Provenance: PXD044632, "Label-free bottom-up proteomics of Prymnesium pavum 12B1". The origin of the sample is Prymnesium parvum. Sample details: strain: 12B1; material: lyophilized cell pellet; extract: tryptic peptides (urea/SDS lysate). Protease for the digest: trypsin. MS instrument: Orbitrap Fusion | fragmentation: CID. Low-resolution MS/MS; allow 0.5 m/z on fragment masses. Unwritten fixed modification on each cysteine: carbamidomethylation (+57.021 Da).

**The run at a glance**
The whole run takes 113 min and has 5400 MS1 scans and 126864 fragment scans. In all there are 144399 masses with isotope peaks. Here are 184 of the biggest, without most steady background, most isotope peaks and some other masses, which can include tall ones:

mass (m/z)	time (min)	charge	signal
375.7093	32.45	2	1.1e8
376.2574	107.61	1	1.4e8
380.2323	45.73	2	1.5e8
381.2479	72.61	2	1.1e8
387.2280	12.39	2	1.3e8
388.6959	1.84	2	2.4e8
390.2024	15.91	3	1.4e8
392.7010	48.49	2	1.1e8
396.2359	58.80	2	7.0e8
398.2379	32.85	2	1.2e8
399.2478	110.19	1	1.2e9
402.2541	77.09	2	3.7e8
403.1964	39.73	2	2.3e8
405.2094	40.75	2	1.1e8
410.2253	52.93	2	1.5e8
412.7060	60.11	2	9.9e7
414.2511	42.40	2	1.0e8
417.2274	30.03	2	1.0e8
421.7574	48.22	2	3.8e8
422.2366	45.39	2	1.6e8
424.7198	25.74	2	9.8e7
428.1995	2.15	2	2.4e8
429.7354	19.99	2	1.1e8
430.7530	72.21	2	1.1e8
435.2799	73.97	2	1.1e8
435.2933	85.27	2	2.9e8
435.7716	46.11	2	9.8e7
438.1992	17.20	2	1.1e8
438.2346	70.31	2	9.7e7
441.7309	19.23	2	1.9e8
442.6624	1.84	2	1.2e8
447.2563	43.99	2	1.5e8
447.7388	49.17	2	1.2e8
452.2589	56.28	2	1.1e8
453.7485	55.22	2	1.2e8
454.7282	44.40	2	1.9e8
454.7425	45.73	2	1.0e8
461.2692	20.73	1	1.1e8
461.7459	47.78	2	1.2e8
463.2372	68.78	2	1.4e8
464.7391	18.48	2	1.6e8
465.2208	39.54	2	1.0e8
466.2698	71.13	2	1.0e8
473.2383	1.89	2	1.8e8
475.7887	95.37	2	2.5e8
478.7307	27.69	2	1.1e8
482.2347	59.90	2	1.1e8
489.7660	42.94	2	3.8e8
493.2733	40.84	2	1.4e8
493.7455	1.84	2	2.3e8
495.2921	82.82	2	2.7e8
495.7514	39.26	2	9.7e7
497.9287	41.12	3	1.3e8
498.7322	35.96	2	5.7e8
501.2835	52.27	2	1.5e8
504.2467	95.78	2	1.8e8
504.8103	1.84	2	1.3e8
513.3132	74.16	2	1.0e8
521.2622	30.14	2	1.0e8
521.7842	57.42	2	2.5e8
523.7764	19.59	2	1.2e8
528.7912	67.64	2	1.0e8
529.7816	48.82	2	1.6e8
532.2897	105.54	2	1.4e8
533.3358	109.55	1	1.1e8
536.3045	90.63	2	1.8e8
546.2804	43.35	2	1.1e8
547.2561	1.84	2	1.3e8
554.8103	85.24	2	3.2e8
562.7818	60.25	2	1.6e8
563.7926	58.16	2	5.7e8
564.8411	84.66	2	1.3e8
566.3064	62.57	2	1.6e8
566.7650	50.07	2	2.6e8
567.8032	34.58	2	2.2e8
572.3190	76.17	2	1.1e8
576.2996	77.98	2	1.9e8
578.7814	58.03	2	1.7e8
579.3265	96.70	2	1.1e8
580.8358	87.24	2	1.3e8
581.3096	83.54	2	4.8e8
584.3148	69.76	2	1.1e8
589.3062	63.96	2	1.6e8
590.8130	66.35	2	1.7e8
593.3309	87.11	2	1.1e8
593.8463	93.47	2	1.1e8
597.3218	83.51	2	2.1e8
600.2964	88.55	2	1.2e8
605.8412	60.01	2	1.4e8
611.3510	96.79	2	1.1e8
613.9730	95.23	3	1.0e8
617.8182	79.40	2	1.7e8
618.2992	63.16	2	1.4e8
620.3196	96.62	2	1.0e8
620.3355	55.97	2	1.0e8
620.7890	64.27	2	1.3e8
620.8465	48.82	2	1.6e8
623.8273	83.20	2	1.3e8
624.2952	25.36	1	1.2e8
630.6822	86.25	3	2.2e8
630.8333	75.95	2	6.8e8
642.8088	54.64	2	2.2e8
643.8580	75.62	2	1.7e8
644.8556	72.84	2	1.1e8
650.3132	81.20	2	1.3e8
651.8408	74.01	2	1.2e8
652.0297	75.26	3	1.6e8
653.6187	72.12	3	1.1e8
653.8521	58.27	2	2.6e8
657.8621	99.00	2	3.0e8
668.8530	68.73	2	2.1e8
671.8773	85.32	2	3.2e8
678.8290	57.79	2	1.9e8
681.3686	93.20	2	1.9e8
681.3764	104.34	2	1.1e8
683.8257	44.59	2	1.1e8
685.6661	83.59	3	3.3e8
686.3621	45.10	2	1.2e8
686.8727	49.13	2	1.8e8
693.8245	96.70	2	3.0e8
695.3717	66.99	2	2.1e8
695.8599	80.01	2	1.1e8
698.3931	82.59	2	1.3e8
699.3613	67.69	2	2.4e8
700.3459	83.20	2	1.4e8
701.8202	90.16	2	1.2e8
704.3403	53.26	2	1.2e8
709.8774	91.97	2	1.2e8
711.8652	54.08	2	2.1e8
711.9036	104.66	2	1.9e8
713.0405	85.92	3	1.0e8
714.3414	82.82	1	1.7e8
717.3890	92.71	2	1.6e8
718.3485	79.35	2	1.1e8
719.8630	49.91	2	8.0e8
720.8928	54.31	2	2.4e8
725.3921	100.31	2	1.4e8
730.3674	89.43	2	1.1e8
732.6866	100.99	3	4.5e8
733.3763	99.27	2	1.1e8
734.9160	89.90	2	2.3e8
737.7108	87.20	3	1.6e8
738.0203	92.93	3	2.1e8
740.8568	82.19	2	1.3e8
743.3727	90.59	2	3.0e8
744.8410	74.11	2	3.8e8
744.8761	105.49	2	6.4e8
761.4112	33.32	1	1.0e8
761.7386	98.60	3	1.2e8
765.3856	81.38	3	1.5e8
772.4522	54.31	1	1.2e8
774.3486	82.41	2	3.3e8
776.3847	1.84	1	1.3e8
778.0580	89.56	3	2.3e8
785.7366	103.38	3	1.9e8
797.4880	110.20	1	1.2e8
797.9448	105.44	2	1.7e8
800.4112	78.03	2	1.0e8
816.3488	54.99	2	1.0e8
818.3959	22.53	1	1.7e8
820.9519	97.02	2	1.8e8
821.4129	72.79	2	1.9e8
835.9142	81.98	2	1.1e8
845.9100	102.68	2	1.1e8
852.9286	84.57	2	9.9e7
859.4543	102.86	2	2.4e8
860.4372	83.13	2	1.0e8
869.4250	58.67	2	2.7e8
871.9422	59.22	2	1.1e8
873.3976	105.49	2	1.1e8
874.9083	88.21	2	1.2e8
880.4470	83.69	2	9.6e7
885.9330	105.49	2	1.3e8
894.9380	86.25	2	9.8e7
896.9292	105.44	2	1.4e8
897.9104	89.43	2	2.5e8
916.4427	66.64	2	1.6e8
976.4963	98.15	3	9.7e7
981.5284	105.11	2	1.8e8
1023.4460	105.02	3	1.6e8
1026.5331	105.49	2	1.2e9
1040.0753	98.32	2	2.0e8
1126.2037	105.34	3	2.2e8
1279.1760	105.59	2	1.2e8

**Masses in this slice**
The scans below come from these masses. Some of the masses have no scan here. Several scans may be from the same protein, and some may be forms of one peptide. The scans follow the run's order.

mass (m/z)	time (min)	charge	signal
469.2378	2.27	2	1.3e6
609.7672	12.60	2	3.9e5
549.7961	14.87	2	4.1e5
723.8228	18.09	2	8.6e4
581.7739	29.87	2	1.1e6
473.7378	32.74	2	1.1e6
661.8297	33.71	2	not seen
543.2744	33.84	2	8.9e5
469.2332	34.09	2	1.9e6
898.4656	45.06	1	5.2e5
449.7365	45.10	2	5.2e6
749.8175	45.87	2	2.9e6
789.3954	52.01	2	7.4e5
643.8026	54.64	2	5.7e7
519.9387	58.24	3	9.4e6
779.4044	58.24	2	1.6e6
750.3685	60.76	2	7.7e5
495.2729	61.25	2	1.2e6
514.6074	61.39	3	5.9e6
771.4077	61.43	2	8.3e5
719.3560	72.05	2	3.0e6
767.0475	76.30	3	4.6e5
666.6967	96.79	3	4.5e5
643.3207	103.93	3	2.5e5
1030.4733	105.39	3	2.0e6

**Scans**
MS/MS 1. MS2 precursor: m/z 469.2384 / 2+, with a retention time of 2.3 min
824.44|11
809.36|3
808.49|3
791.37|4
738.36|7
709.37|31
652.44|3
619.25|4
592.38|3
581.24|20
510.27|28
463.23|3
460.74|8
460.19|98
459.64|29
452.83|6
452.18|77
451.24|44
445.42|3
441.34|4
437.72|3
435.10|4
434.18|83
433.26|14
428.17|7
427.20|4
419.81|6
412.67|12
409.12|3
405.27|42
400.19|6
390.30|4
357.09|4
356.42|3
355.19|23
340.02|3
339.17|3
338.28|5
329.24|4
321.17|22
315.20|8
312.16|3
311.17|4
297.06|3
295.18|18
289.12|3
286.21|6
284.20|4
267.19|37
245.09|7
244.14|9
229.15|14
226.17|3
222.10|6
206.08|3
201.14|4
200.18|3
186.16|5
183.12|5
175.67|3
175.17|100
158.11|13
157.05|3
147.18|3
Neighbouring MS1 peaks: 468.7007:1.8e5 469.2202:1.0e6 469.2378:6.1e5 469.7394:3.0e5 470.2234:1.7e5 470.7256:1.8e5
Rank 1: IDGAAPEHK
Conf.: 99%
Annotation: 460.19 precursor-H2O++; 267.19 y2-NH3; 709.37 y7; 510.27 y4; 355.19 y7++; 581.24 y5; 229.15 b2; 412.67 y8++; 824.44 y8; 428.17 b5; 400.19 a5; 286.21 b3; 357.09 b4; 791.37 b8; 284.20 y2; 201.14 a2; 652.44 y6; 147.18 y1

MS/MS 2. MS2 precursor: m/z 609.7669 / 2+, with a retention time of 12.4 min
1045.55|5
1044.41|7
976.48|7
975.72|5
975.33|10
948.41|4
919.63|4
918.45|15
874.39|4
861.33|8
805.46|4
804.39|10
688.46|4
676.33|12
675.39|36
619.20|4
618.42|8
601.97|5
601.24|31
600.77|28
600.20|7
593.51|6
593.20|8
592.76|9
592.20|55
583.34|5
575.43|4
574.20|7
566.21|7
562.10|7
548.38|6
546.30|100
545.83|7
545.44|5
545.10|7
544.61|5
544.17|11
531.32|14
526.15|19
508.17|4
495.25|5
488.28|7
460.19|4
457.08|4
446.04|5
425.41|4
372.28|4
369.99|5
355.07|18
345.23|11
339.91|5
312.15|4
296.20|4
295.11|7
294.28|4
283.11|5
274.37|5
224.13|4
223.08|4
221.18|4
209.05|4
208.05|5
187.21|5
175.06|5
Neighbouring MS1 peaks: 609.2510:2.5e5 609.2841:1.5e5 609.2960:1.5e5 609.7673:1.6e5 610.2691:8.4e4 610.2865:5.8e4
Rank 1: EEREEGAEGGR
Conf.: 45%
Could also be: GAAASGEADEAGGR (confidence 15%)
The fragments do not clearly separate these candidates.
Annotation (first sequence): 546.30 y6; 675.39 y7; 601.24 precursor-H2O++; 526.15 b4-H2O; 676.33 y7 iso1; 544.17 b4; 804.39 y8; 1044.41 b10; 175.06 y1; 1045.55 b10 iso1; 805.46 y8 iso1

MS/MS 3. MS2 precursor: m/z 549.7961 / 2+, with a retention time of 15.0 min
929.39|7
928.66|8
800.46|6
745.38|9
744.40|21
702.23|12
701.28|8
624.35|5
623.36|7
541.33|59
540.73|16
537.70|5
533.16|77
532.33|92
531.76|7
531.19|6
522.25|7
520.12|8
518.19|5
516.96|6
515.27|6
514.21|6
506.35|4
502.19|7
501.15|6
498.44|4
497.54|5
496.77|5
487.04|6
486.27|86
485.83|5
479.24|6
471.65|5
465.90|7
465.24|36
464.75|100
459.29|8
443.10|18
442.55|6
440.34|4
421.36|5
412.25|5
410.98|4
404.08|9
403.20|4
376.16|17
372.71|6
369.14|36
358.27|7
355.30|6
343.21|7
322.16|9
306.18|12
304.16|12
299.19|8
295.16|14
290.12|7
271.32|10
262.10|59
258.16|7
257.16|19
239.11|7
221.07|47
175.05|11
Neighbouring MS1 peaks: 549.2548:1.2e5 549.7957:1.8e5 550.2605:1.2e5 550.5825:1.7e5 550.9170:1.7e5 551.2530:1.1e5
Rank 1: none found

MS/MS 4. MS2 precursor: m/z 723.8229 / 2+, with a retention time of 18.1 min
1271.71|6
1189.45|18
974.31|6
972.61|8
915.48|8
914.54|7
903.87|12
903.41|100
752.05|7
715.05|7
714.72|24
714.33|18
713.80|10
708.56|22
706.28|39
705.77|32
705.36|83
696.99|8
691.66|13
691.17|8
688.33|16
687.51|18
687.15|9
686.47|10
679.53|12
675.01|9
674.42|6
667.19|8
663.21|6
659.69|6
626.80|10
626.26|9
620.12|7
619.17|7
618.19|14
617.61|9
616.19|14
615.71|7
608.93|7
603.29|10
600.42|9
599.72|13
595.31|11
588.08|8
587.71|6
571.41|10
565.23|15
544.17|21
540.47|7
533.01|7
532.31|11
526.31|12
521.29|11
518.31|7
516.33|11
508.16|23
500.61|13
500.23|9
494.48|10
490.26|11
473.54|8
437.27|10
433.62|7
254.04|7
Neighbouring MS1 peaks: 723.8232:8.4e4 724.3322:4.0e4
Rank 1: EQQSAPADSAETGR
Conf.: 70%
Annotation: 903.41 y9; 714.72 precursor-H2O++; 544.17 b5; 1189.45 y12; 526.31 b5-H2O; 516.33 a5 or y5-NH3; 595.31 y12++; 603.29 y6-NH3; 914.54 b9; 533.01 y5; 974.31 y10

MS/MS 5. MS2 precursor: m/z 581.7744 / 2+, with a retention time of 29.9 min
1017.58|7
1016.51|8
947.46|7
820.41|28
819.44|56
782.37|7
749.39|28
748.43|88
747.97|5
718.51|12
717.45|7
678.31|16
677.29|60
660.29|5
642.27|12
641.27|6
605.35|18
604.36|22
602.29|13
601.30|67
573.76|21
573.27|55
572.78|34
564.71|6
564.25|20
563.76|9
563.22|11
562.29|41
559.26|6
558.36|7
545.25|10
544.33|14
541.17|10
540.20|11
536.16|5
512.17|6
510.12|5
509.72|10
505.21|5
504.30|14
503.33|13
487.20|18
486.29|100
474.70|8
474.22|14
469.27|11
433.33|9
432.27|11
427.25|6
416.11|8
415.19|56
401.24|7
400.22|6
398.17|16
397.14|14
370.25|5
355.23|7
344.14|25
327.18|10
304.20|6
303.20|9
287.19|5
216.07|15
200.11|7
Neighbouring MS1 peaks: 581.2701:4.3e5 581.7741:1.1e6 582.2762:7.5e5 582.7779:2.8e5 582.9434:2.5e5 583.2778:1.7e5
Rank 1: SGAQAFDPNQK
Conf.: 99%
Annotation: 486.29 y4; 748.43 y6; 601.30 y5; 677.29 b7; 415.19 b5; 819.44 y7; 573.27 precursor-H2O++; 562.29 b6; 749.39 y6 iso1; 820.41 y7 iso1; 344.14 b4; 487.20 y4 iso1; 398.17 b5-NH3; 678.31 b7 iso1; 216.07 b3; 474.22 y8++; 544.33 b6-H2O; 397.14 b5-H2O; 602.29 y5 iso1; 563.22 b6 iso1; 469.27 y4-NH3; 509.72 y9++; 327.18 b4-NH3; 1016.51 b10; 416.11 b5 iso1; 947.46 y8; 401.24 y7-H2O++; 660.29 b7-NH3

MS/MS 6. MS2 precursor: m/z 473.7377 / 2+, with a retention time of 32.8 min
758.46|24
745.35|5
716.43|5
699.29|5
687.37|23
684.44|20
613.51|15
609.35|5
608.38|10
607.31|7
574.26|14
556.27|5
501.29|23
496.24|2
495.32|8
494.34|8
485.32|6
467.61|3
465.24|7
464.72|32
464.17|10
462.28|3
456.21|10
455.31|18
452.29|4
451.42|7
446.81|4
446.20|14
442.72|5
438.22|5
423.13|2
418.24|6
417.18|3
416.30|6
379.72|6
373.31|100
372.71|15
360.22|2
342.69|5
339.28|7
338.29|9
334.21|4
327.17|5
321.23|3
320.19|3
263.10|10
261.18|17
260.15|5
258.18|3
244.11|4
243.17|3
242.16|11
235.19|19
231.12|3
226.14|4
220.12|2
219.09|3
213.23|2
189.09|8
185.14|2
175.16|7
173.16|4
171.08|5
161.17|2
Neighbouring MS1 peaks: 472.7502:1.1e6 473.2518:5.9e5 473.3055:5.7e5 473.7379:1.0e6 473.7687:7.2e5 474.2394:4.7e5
Rank 1: TSAWQPTR
Conf.: 99%
Annotation: 373.31 y3; 464.72 precursor-H2O++; 758.46 y6; 501.29 y4; 687.37 y5; 574.26 b5; 446.20 b4; 242.16 b3-H2O; 189.09 b2; 175.16 y1; 418.24 a4; 260.15 b3; 556.27 b5-H2O; 171.08 b2-H2O; 258.18 y2-H2O; 161.17 a2

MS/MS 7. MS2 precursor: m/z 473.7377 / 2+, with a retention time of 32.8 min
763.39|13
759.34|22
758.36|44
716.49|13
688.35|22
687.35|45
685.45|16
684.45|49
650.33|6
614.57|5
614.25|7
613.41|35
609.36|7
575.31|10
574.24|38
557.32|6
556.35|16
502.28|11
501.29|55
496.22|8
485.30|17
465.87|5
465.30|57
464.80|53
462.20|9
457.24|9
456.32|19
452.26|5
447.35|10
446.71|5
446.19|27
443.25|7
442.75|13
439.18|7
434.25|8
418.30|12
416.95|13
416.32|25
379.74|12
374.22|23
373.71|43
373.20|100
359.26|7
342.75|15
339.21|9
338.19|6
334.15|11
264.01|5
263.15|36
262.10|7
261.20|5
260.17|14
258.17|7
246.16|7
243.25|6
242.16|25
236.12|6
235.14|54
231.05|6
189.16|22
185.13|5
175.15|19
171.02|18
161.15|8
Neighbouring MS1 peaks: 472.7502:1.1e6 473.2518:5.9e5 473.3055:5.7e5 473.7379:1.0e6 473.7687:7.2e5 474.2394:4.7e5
Same precursor as scan 6 and at about the same time. Recurring here: scan 6's b3, b4, b5, y1, y3, y4, y5 and y6.
Rank 1: TSAWQPTR
Conf.: 99%
Annotation: 373.20 y3; 501.29 y4; 464.80 precursor-H2O++; 687.35 y5; 758.36 y6; 574.24 b5; 446.19 b4; 242.16 b3-H2O or y4-H2O++; 189.16 b2; 688.35 y5 iso1; 759.34 y6 iso1; 175.15 y1; 171.02 b2-H2O; 260.17 b3; 379.74 y6++; 502.28 y4 iso1; 575.31 b5 iso1; 161.15 a2; 258.17 y2-H2O

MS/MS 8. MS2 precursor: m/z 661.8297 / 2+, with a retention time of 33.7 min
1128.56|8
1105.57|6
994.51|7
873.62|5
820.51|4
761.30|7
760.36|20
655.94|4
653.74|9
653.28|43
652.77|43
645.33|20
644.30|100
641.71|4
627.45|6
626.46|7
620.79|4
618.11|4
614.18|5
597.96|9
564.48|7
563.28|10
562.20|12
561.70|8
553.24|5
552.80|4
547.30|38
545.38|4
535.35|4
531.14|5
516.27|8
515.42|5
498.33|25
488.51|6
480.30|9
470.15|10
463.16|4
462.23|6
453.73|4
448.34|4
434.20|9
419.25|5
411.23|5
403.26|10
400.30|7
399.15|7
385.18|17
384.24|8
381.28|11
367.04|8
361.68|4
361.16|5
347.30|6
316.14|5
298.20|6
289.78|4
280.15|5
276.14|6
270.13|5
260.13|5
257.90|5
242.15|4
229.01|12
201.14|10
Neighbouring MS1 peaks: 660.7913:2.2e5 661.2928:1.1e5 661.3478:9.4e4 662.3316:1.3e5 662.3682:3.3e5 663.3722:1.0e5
Rank 1: TVQAYPGATTDAK
Conf.: 99%
Annotation: 652.77 precursor-H2O++; 760.36 y8; 562.20 y11++; 201.14 b2; 563.28 b5; 434.20 y4; 400.30 b4; 761.30 y8 iso1; 994.51 y10; 462.23 y9++; 316.14 y3-NH3; 545.38 b5-H2O

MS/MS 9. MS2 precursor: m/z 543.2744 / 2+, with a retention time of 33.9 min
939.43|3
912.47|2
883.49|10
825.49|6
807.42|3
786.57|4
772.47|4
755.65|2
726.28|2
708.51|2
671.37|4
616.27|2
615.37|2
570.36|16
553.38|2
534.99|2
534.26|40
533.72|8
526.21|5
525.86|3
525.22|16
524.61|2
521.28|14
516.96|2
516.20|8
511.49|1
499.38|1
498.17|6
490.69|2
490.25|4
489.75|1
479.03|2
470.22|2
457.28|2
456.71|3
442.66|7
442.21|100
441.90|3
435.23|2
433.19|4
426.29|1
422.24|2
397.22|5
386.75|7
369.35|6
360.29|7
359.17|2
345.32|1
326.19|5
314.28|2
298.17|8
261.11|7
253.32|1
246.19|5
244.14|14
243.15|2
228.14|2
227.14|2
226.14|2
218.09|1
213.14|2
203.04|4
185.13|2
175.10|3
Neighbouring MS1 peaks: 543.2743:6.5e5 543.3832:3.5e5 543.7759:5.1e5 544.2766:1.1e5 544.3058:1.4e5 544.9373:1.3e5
Rank 1: DSPDTPIVNK
Conf.: 99%
Annotation: 442.21 y8++; 534.26 precursor-H2O++; 570.36 y5; 244.14 y2-NH3; 883.49 y8; 516.20 b5; 360.29 y3; 261.11 y2; 825.49 b8; 498.17 b5-H2O; 397.22 b4-H2O; 203.04 b2; 671.37 y6; 786.57 y7; 175.10 a2; 939.43 b9; 807.42 b8-H2O; 185.13 b2-H2O

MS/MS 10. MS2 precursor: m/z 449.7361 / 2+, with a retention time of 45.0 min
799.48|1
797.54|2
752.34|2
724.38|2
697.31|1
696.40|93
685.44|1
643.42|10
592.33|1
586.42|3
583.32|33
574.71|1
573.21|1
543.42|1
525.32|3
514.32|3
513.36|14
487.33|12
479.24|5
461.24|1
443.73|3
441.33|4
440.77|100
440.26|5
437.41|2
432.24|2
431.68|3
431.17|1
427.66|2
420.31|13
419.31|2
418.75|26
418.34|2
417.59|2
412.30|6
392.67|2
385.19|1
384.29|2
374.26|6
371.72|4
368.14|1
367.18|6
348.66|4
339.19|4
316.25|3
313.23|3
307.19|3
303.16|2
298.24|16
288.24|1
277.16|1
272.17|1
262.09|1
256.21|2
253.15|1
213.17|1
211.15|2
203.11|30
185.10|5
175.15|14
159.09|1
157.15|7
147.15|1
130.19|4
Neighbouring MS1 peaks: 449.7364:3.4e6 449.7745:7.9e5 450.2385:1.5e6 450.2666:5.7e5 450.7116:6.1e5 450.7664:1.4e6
Rank 1: TTLYICK
Conf.: 99%
Annotation: 440.77 precursor-H2O++; 696.40 y5; 583.32 y4; 203.11 b2; 298.24 b3-H2O; 175.15 a2; 420.31 y3; 479.24 b4; 185.10 b2-H2O; 130.19 y1-NH3; 316.25 b3; 307.19 y2; 752.34 b6; 697.31 y5 iso1

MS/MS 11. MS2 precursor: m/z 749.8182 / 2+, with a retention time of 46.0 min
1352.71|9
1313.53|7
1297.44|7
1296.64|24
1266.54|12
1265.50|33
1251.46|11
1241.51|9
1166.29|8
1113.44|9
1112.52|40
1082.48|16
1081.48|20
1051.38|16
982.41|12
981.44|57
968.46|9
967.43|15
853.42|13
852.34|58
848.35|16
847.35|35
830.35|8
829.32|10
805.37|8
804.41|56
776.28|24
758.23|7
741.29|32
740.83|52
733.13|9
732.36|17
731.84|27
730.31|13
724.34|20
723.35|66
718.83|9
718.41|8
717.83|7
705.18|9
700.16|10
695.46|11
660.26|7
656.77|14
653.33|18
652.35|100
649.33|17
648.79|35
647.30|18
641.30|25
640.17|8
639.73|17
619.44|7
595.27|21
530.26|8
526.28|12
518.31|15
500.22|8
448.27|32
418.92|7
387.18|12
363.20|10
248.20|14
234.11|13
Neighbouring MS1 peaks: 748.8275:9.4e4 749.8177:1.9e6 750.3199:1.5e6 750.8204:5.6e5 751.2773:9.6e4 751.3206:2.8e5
Rank 1: VSAEMEEAGM(+15.99)DVSK
Conf.: 99%
Annotation: 652.35 y6; 723.35 y7; 852.34 y8; 981.44 y9; 740.83 precursor-H2O++; 1112.52 y10; 847.35 b8; 1265.50 b12; 448.27 y4; 776.28 b7; 595.27 y5; 724.34 y7 iso1; 647.30 b6; 653.33 y6 iso1; 848.35 b8 iso1; 1051.38 b10; 518.31 b5; 656.77 y12++; 853.42 y8 iso1; 234.11 y2; 1266.54 b12 iso1; 982.41 y9 iso1; 387.18 b4; 829.32 b8-H2O; 1113.44 y10 iso1; 1241.51 y11; 500.22 b5-H2O; 619.44 a6; 758.23 b7-H2O

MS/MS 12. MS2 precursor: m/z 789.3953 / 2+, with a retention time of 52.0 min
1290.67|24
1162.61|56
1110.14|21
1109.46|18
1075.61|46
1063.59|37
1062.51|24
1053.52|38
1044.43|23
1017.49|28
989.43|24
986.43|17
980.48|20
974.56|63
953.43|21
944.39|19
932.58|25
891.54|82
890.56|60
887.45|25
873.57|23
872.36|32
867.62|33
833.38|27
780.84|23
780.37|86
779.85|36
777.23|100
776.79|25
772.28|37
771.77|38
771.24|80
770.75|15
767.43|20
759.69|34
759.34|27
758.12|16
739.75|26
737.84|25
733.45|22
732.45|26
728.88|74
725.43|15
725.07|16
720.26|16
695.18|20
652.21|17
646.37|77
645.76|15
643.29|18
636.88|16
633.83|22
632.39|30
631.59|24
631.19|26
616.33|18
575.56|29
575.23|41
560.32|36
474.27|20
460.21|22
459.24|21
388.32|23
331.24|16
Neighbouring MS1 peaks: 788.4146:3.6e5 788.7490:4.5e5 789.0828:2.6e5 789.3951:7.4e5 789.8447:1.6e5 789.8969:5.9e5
Rank 1: WTQSTSQIATGGGVGK
Conf.: 99%
Annotation: 780.37 precursor-H2O++; 646.37 y8; 974.56 y11; 1162.61 y13; 1075.61 y12; 575.23 y7; 759.69 y9; 887.45 y10; 932.58 b8; 1290.67 y14; 388.32 a3; 474.27 y6; 986.43 b9-NH3

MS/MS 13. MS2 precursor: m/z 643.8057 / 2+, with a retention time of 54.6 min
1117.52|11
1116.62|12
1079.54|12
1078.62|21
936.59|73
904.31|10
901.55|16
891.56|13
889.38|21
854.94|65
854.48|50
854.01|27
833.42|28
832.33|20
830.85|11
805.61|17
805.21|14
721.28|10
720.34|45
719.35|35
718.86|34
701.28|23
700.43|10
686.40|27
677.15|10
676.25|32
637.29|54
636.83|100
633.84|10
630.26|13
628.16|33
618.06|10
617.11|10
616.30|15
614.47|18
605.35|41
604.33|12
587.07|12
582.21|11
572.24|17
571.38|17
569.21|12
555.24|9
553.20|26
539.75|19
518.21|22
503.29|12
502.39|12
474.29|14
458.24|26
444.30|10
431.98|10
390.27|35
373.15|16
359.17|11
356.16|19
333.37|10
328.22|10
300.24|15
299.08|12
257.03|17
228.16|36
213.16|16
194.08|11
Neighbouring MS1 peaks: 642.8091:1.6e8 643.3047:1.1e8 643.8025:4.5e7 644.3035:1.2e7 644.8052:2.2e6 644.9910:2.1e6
Rank 1: none found

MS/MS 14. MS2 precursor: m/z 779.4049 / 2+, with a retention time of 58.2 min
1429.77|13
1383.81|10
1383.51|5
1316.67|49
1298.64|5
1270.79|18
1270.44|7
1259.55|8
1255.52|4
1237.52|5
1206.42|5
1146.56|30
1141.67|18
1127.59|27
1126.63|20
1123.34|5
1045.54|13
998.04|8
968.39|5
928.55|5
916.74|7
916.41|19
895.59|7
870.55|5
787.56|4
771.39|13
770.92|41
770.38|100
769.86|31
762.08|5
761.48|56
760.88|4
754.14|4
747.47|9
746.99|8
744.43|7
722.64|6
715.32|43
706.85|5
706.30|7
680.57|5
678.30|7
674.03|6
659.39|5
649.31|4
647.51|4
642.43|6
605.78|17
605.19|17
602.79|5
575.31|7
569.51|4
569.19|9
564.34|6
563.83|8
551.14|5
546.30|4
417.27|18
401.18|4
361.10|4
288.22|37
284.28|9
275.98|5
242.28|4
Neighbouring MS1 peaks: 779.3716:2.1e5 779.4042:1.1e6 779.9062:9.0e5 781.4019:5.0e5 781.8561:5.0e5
Rank 1: KP(+15.99)GLTEEQIEEIR
Conf.: 90%
Annotation: 770.38 precursor-H2O++; 1316.67 y11; 715.32 y12++; 288.22 y2; 1146.56 y9; 916.41 y7; 1270.79 b11; 1141.67 b10; 417.27 y3; 1429.77 y12; 1045.54 y8; 1383.81 b12; 659.39 y5; 1298.64 y11-H2O; 546.30 y4; 787.56 y6; 242.28 b2

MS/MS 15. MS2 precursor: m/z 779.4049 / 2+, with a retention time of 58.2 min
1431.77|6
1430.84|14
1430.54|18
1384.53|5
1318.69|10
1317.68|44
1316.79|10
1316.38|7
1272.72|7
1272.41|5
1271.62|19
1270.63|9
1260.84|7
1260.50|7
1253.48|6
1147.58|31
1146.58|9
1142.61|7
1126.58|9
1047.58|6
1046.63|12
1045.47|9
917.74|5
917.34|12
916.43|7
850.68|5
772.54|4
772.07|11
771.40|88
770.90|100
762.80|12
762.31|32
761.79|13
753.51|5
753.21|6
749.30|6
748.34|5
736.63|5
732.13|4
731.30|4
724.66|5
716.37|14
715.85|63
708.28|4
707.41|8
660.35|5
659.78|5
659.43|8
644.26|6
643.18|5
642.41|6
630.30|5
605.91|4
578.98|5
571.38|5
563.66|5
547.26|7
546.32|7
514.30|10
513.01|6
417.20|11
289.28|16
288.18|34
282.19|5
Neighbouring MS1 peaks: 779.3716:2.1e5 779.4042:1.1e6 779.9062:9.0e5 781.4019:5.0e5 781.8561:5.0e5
Same precursor as scan 14 and at about the same time. Shared peaks include scan 14's y2, y3, y4, y5, y7, y8, y9 and y11.
Rank 1: KP(+15.99)GLTEEQIEEIR
Conf.: 75%
Annotation: 771.40 b7; 715.85 y12++; 288.18 y2; 417.20 y3; 1316.79 y11; 514.30 y8-H2O++; 1270.63 b11; 1045.47 y8; 1146.58 y9; 659.43 y5; 546.32 y4; 916.43 y7; 753.51 b7-H2O; 282.19 b3-NH3; 630.30 y10++

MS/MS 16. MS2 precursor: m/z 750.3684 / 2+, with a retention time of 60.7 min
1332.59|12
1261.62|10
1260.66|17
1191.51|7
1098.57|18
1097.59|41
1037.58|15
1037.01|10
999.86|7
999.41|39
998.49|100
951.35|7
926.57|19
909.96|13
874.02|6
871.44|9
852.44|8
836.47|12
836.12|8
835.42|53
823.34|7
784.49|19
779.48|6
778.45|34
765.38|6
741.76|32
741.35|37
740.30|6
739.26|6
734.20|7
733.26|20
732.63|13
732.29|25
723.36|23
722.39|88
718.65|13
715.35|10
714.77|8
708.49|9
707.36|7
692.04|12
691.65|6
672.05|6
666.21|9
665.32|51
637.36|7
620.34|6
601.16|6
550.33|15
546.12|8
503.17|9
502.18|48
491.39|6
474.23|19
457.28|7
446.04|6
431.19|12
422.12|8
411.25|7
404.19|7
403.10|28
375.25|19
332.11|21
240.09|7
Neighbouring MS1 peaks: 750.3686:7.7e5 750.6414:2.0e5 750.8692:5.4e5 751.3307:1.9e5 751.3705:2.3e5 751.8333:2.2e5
Rank 1: APAYVYIGDQSSTK
Conf.: 99%
Annotation: 998.49 y9; 722.39 y7; 835.42 y8; 665.32 y6 or b6; 502.18 b5; 1097.59 y10; 999.41 y9 iso1; 741.35 precursor-H2O++; 778.45 b7; 403.10 b4; 723.36 y7 iso1; 474.23 a5; 375.25 a4; 1098.57 y10 iso1; 1260.66 y11; 550.33 y5; 715.35 y13++; 1261.62 y11 iso1; 503.17 b5 iso1; 422.12 y4; 240.09 b3; 637.36 a6; 779.48 b7 iso1

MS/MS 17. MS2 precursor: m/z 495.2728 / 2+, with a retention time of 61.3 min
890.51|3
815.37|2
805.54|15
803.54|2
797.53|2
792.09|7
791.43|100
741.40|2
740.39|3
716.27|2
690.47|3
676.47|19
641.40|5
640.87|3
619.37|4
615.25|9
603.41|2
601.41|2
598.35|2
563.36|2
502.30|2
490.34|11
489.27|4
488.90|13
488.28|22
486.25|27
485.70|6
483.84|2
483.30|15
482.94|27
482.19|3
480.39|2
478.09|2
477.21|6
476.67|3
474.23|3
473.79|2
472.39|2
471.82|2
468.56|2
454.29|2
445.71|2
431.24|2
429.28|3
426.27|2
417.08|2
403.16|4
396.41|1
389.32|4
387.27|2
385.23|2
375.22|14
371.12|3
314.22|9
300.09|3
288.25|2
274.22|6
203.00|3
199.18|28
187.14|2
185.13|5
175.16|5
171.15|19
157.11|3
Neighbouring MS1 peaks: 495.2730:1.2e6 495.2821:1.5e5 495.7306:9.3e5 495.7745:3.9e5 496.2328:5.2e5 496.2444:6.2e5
Rank 1: VVDGMLTVR
Conf.: 99%
Annotation: 791.43 y7; 199.18 b2; 486.25 precursor-H2O++; 488.28 y4; 171.15 a2; 676.47 y6; 375.22 y3; 615.25 b6; 314.22 b3; 274.22 y2; 175.16 y1; 619.37 y5; 890.51 y8; 371.12 b4; 474.23 a5; 157.11 y1-H2O; 502.30 b5

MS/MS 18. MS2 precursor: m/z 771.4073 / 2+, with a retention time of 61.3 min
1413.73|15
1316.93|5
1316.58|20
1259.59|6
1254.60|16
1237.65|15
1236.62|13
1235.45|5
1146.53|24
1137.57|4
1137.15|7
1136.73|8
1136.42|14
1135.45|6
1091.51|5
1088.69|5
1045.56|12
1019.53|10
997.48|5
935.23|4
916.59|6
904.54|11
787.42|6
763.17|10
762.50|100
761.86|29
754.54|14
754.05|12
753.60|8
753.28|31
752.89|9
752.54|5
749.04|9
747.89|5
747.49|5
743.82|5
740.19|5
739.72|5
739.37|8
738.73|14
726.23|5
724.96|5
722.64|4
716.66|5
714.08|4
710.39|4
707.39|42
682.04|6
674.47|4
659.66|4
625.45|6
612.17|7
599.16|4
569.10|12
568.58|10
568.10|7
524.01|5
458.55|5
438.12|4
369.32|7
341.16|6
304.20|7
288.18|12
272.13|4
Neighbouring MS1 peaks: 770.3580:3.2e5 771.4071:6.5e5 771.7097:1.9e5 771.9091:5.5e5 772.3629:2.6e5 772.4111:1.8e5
Relative to scan 14, this peptide measures about 16.00 Da lighter. The peaks in common include scan 14's y2, y6, y7, y8, y9 and y11. Moved by the same mass, divided by the ion's charge: that scan's b11 to 1254.60, y12 to 1413.73, y12++ to 707.39.
Rank 1: KPGLTEEQIEEIR
Conf.: 99%
Annotation: 762.50 precursor-H2O++; 707.39 y12++; 1146.53 y9; 1316.58 y11; 1254.60 b11; 1237.65 b11-NH3; 1413.73 y12; 1236.62 b11-H2O; 1045.56 y8; 288.18 y2; 763.17 precursor-NH3++; 1259.59 y10; 916.59 y7; 787.42 y6

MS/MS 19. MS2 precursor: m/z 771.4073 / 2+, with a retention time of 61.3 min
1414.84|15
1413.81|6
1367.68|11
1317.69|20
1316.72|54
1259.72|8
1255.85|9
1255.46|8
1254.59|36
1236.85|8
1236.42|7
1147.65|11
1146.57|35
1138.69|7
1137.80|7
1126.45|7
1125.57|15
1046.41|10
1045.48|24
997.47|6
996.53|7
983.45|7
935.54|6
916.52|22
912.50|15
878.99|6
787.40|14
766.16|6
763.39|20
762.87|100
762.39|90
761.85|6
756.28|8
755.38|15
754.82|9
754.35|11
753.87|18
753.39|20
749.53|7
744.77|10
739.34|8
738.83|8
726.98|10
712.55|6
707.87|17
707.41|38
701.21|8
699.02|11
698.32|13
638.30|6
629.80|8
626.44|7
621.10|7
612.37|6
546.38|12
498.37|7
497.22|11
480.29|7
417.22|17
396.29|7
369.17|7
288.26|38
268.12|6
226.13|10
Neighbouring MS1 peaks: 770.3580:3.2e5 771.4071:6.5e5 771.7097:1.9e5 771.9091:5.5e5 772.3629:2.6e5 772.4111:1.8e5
Same precursor as scan 18 and at about the same time. The peaks in common include scan 18's y6, y7, y8, y9, y10, y11, y12 and y12++.
Rank 1: KPGLTEEQIEEIR
Conf.: 99%
Annotation: 762.87 precursor-H2O++; 1316.72 y11; 707.41 y12++; 288.26 y2; 1254.59 b11; 1146.57 y9; 1045.48 y8; 916.52 y7; 1317.69 y11 iso1; 417.22 y3; 755.38 b7; 1125.57 b10; 787.40 y6; 698.32 y12-H2O++; 546.38 y4; 497.22 b5; 1147.65 y9 iso1; 1367.68 b12; 1046.41 y8 iso1; 226.13 b2; 1259.72 y10; 1255.46 b11 iso1; 756.28 b7 iso1; 996.53 b9; 396.29 b4; 626.44 b6; 480.29 b5-NH3; 1126.45 b10 iso1; 1413.81 y12; 997.47 b9 iso1

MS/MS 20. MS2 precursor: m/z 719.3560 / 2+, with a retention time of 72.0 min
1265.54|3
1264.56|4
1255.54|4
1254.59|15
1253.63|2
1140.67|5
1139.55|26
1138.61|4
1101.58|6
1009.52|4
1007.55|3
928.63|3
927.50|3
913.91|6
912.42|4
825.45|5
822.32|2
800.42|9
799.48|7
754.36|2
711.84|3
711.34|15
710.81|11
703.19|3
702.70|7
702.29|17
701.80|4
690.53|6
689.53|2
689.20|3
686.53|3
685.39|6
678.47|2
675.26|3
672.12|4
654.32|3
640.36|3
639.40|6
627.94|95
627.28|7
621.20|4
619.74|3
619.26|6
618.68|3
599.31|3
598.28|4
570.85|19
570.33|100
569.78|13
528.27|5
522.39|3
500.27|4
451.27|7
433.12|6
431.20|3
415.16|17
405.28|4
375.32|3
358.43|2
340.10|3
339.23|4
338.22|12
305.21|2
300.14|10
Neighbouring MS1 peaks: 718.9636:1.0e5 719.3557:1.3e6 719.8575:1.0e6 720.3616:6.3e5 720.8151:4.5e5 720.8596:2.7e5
Rank 1: LAAAAGASWYTAER
Conf.: 50%
Annotation: 711.34 precursor-NH3++; 799.48 b9; 639.40 y5; 825.45 y6; 912.42 y7; 375.32 y3; 1253.63 y12

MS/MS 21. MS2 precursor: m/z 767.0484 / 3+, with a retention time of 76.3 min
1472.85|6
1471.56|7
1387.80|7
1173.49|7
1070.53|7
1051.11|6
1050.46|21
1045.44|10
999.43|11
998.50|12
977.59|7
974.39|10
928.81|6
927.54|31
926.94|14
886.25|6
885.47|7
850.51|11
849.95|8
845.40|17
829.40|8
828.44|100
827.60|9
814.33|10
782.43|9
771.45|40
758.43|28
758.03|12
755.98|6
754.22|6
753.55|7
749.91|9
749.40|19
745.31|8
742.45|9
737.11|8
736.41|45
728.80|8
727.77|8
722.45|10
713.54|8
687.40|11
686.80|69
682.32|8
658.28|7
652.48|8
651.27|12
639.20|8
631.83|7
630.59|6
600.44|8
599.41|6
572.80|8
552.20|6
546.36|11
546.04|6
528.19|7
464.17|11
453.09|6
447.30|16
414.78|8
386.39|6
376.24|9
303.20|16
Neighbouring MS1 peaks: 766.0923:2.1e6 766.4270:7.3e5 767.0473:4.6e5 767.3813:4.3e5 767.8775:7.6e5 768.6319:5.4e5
Rank 1: ASGSPGPGAYSLQQAVGPQVASNR
Conf.: 99%
Annotation: 828.44 y8; 686.80 b15++; 736.41 b16++; 771.45 y7; 927.54 y9; 845.40 b10; 447.30 y4; 303.20 b4; 926.94 b20++; 651.27 b14++; 998.50 y10; 546.36 y5; 1045.44 b12; 376.24 y3; 829.40 y8 iso1; 727.77 y14++ or b16-H2O++; 414.78 y8++; 682.32 b9; 1173.49 b13; 386.39 y7++; 755.98 b17-H2O++

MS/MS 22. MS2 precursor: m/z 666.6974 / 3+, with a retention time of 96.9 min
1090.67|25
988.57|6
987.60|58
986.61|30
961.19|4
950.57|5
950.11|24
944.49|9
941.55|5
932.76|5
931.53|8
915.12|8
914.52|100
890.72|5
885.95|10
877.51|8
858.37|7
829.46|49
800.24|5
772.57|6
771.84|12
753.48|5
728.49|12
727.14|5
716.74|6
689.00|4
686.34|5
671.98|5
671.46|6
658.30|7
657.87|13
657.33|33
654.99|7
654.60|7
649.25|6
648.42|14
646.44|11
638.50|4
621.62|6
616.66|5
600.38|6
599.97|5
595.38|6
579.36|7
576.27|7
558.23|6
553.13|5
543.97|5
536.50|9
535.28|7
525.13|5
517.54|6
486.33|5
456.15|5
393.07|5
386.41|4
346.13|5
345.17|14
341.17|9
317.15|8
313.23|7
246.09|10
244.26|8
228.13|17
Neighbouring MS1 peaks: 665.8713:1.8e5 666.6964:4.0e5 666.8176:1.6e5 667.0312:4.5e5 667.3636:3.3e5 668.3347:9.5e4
Rank 1: VAGLDSLSEVAALTPVRGDK
Conf.: 99%
Annotation: 914.52 y18++; 829.46 y16++; 950.11 y19++; 228.13 b3; 728.49 y14++; 771.84 y15++; 885.95 y17++; 341.17 b4; 671.46 y6; 456.15 b5; 671.98 y13++

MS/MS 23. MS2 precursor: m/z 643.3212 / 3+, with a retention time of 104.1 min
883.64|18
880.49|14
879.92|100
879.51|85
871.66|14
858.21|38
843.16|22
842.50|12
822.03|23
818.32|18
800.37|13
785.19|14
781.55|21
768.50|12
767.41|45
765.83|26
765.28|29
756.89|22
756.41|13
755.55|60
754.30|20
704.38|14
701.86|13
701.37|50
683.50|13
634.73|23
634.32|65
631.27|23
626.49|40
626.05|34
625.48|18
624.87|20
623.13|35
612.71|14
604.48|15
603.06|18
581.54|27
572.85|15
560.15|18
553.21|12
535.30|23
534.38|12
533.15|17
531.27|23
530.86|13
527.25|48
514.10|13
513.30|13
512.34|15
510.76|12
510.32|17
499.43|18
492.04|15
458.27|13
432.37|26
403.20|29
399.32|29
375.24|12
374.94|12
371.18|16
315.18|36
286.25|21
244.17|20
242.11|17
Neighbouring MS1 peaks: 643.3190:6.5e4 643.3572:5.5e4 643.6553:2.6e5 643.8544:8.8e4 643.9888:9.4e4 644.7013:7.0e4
Rank 1: GIDIQGVEHVINYDMPK
Conf.: 99%
Annotation: 879.92 y15++; 701.37 y12++; 527.25 b5; 767.41 y6; 623.13 y10++; 399.32 b4; 581.54 b11++; 822.03 y14++; 843.16 b15++; 286.25 b3; 244.17 y2; 510.32 b5-NH3; 683.50 b7; 375.24 y3; 768.50 y6 iso1

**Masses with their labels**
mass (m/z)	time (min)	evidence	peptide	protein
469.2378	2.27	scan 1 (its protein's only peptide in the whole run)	IDGAAPEHK	Glutaredoxin (A0AB34ILA8) (rests on one peptide)
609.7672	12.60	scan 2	EEREEGAEGGR (only a guess)	-
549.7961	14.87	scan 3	no label	-
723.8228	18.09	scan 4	EQQSAPADSAETGR (uncertain)	Uncharacterized protein (A0AB34K1H4), if the peptide is right
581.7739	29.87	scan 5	SGAQAFDPNQK	SPX domain-containing protein (A0AB34J0G9)
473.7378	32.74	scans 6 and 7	TSAWQPTR	EF-hand domain-containing protein (A0AB34JW43)
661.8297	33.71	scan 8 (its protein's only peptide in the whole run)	TVQAYPGATTDAK	Glycosyl transferase CAP10 domain-containing protein (A0AB34IXW7) (rests on one peptide)
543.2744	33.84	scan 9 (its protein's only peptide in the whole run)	DSPDTPIVNK	Glycosyltransferase family 28 N-terminal domain-containing protein (A0AB34JL93) (rests on one peptide)
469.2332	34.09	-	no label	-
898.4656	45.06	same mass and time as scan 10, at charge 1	TTLYICK	Ammonium transporter (A0AB34J2F3)
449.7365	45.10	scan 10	TTLYICK	Ammonium transporter (A0AB34J2F3)
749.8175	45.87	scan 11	VSAEMEEAGM(+15.99)DVSK	Ammonium transporter (A0AB34J2F3)
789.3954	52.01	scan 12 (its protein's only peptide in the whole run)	WTQSTSQIATGGGVGK	Serine incorporator (A0AB34JXW6) (rests on one peptide)
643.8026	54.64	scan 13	no label	-
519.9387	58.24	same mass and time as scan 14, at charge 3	KP(+15.99)GLTEEQIEEIR	EF-hand domain-containing protein (A0AB34JUZ8)
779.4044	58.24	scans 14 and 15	KP(+15.99)GLTEEQIEEIR	EF-hand domain-containing protein (A0AB34JUZ8)
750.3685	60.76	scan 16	APAYVYIGDQSSTK	RNA helicase (A0AB34JN94)
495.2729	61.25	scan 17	VVDGMLTVR	Peptidyl-prolyl cis-trans isomerase (A0AB34J645)
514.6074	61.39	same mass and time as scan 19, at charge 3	KPGLTEEQIEEIR	EF-hand domain-containing protein (A0AB34JUZ8)
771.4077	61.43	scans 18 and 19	KPGLTEEQIEEIR	EF-hand domain-containing protein (A0AB34JUZ8)
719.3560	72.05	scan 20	LAAAAGASWYTAER (only a guess)	Chromatin-remodeling ATPase INO80 (A0AB34IUQ0), if the peptide is right
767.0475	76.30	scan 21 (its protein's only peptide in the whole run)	ASGSPGPGAYSLQQAVGPQVASNR	Uncharacterized protein (A0AB34IDE2) (rests on one peptide)
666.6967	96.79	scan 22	VAGLDSLSEVAALTPVRGDK	Uncharacterized protein (A0AB34K1H4)
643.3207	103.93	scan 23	GIDIQGVEHVINYDMPK	RNA helicase (A0AB34JN94)
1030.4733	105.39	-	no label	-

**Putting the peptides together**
- Scans 10 and 11: 2 peptides of Ammonium transporter (AB1Y20_005113, A0AB34J2F3). These scans cover residues 348-354 and 430-443 of its 450 residues.
- Scans 16 and 23: 2 peptides of RNA helicase (AB1Y20_018395, A0AB34JN94). These scans cover residues 634-647 and 738-754 of its 834 residues.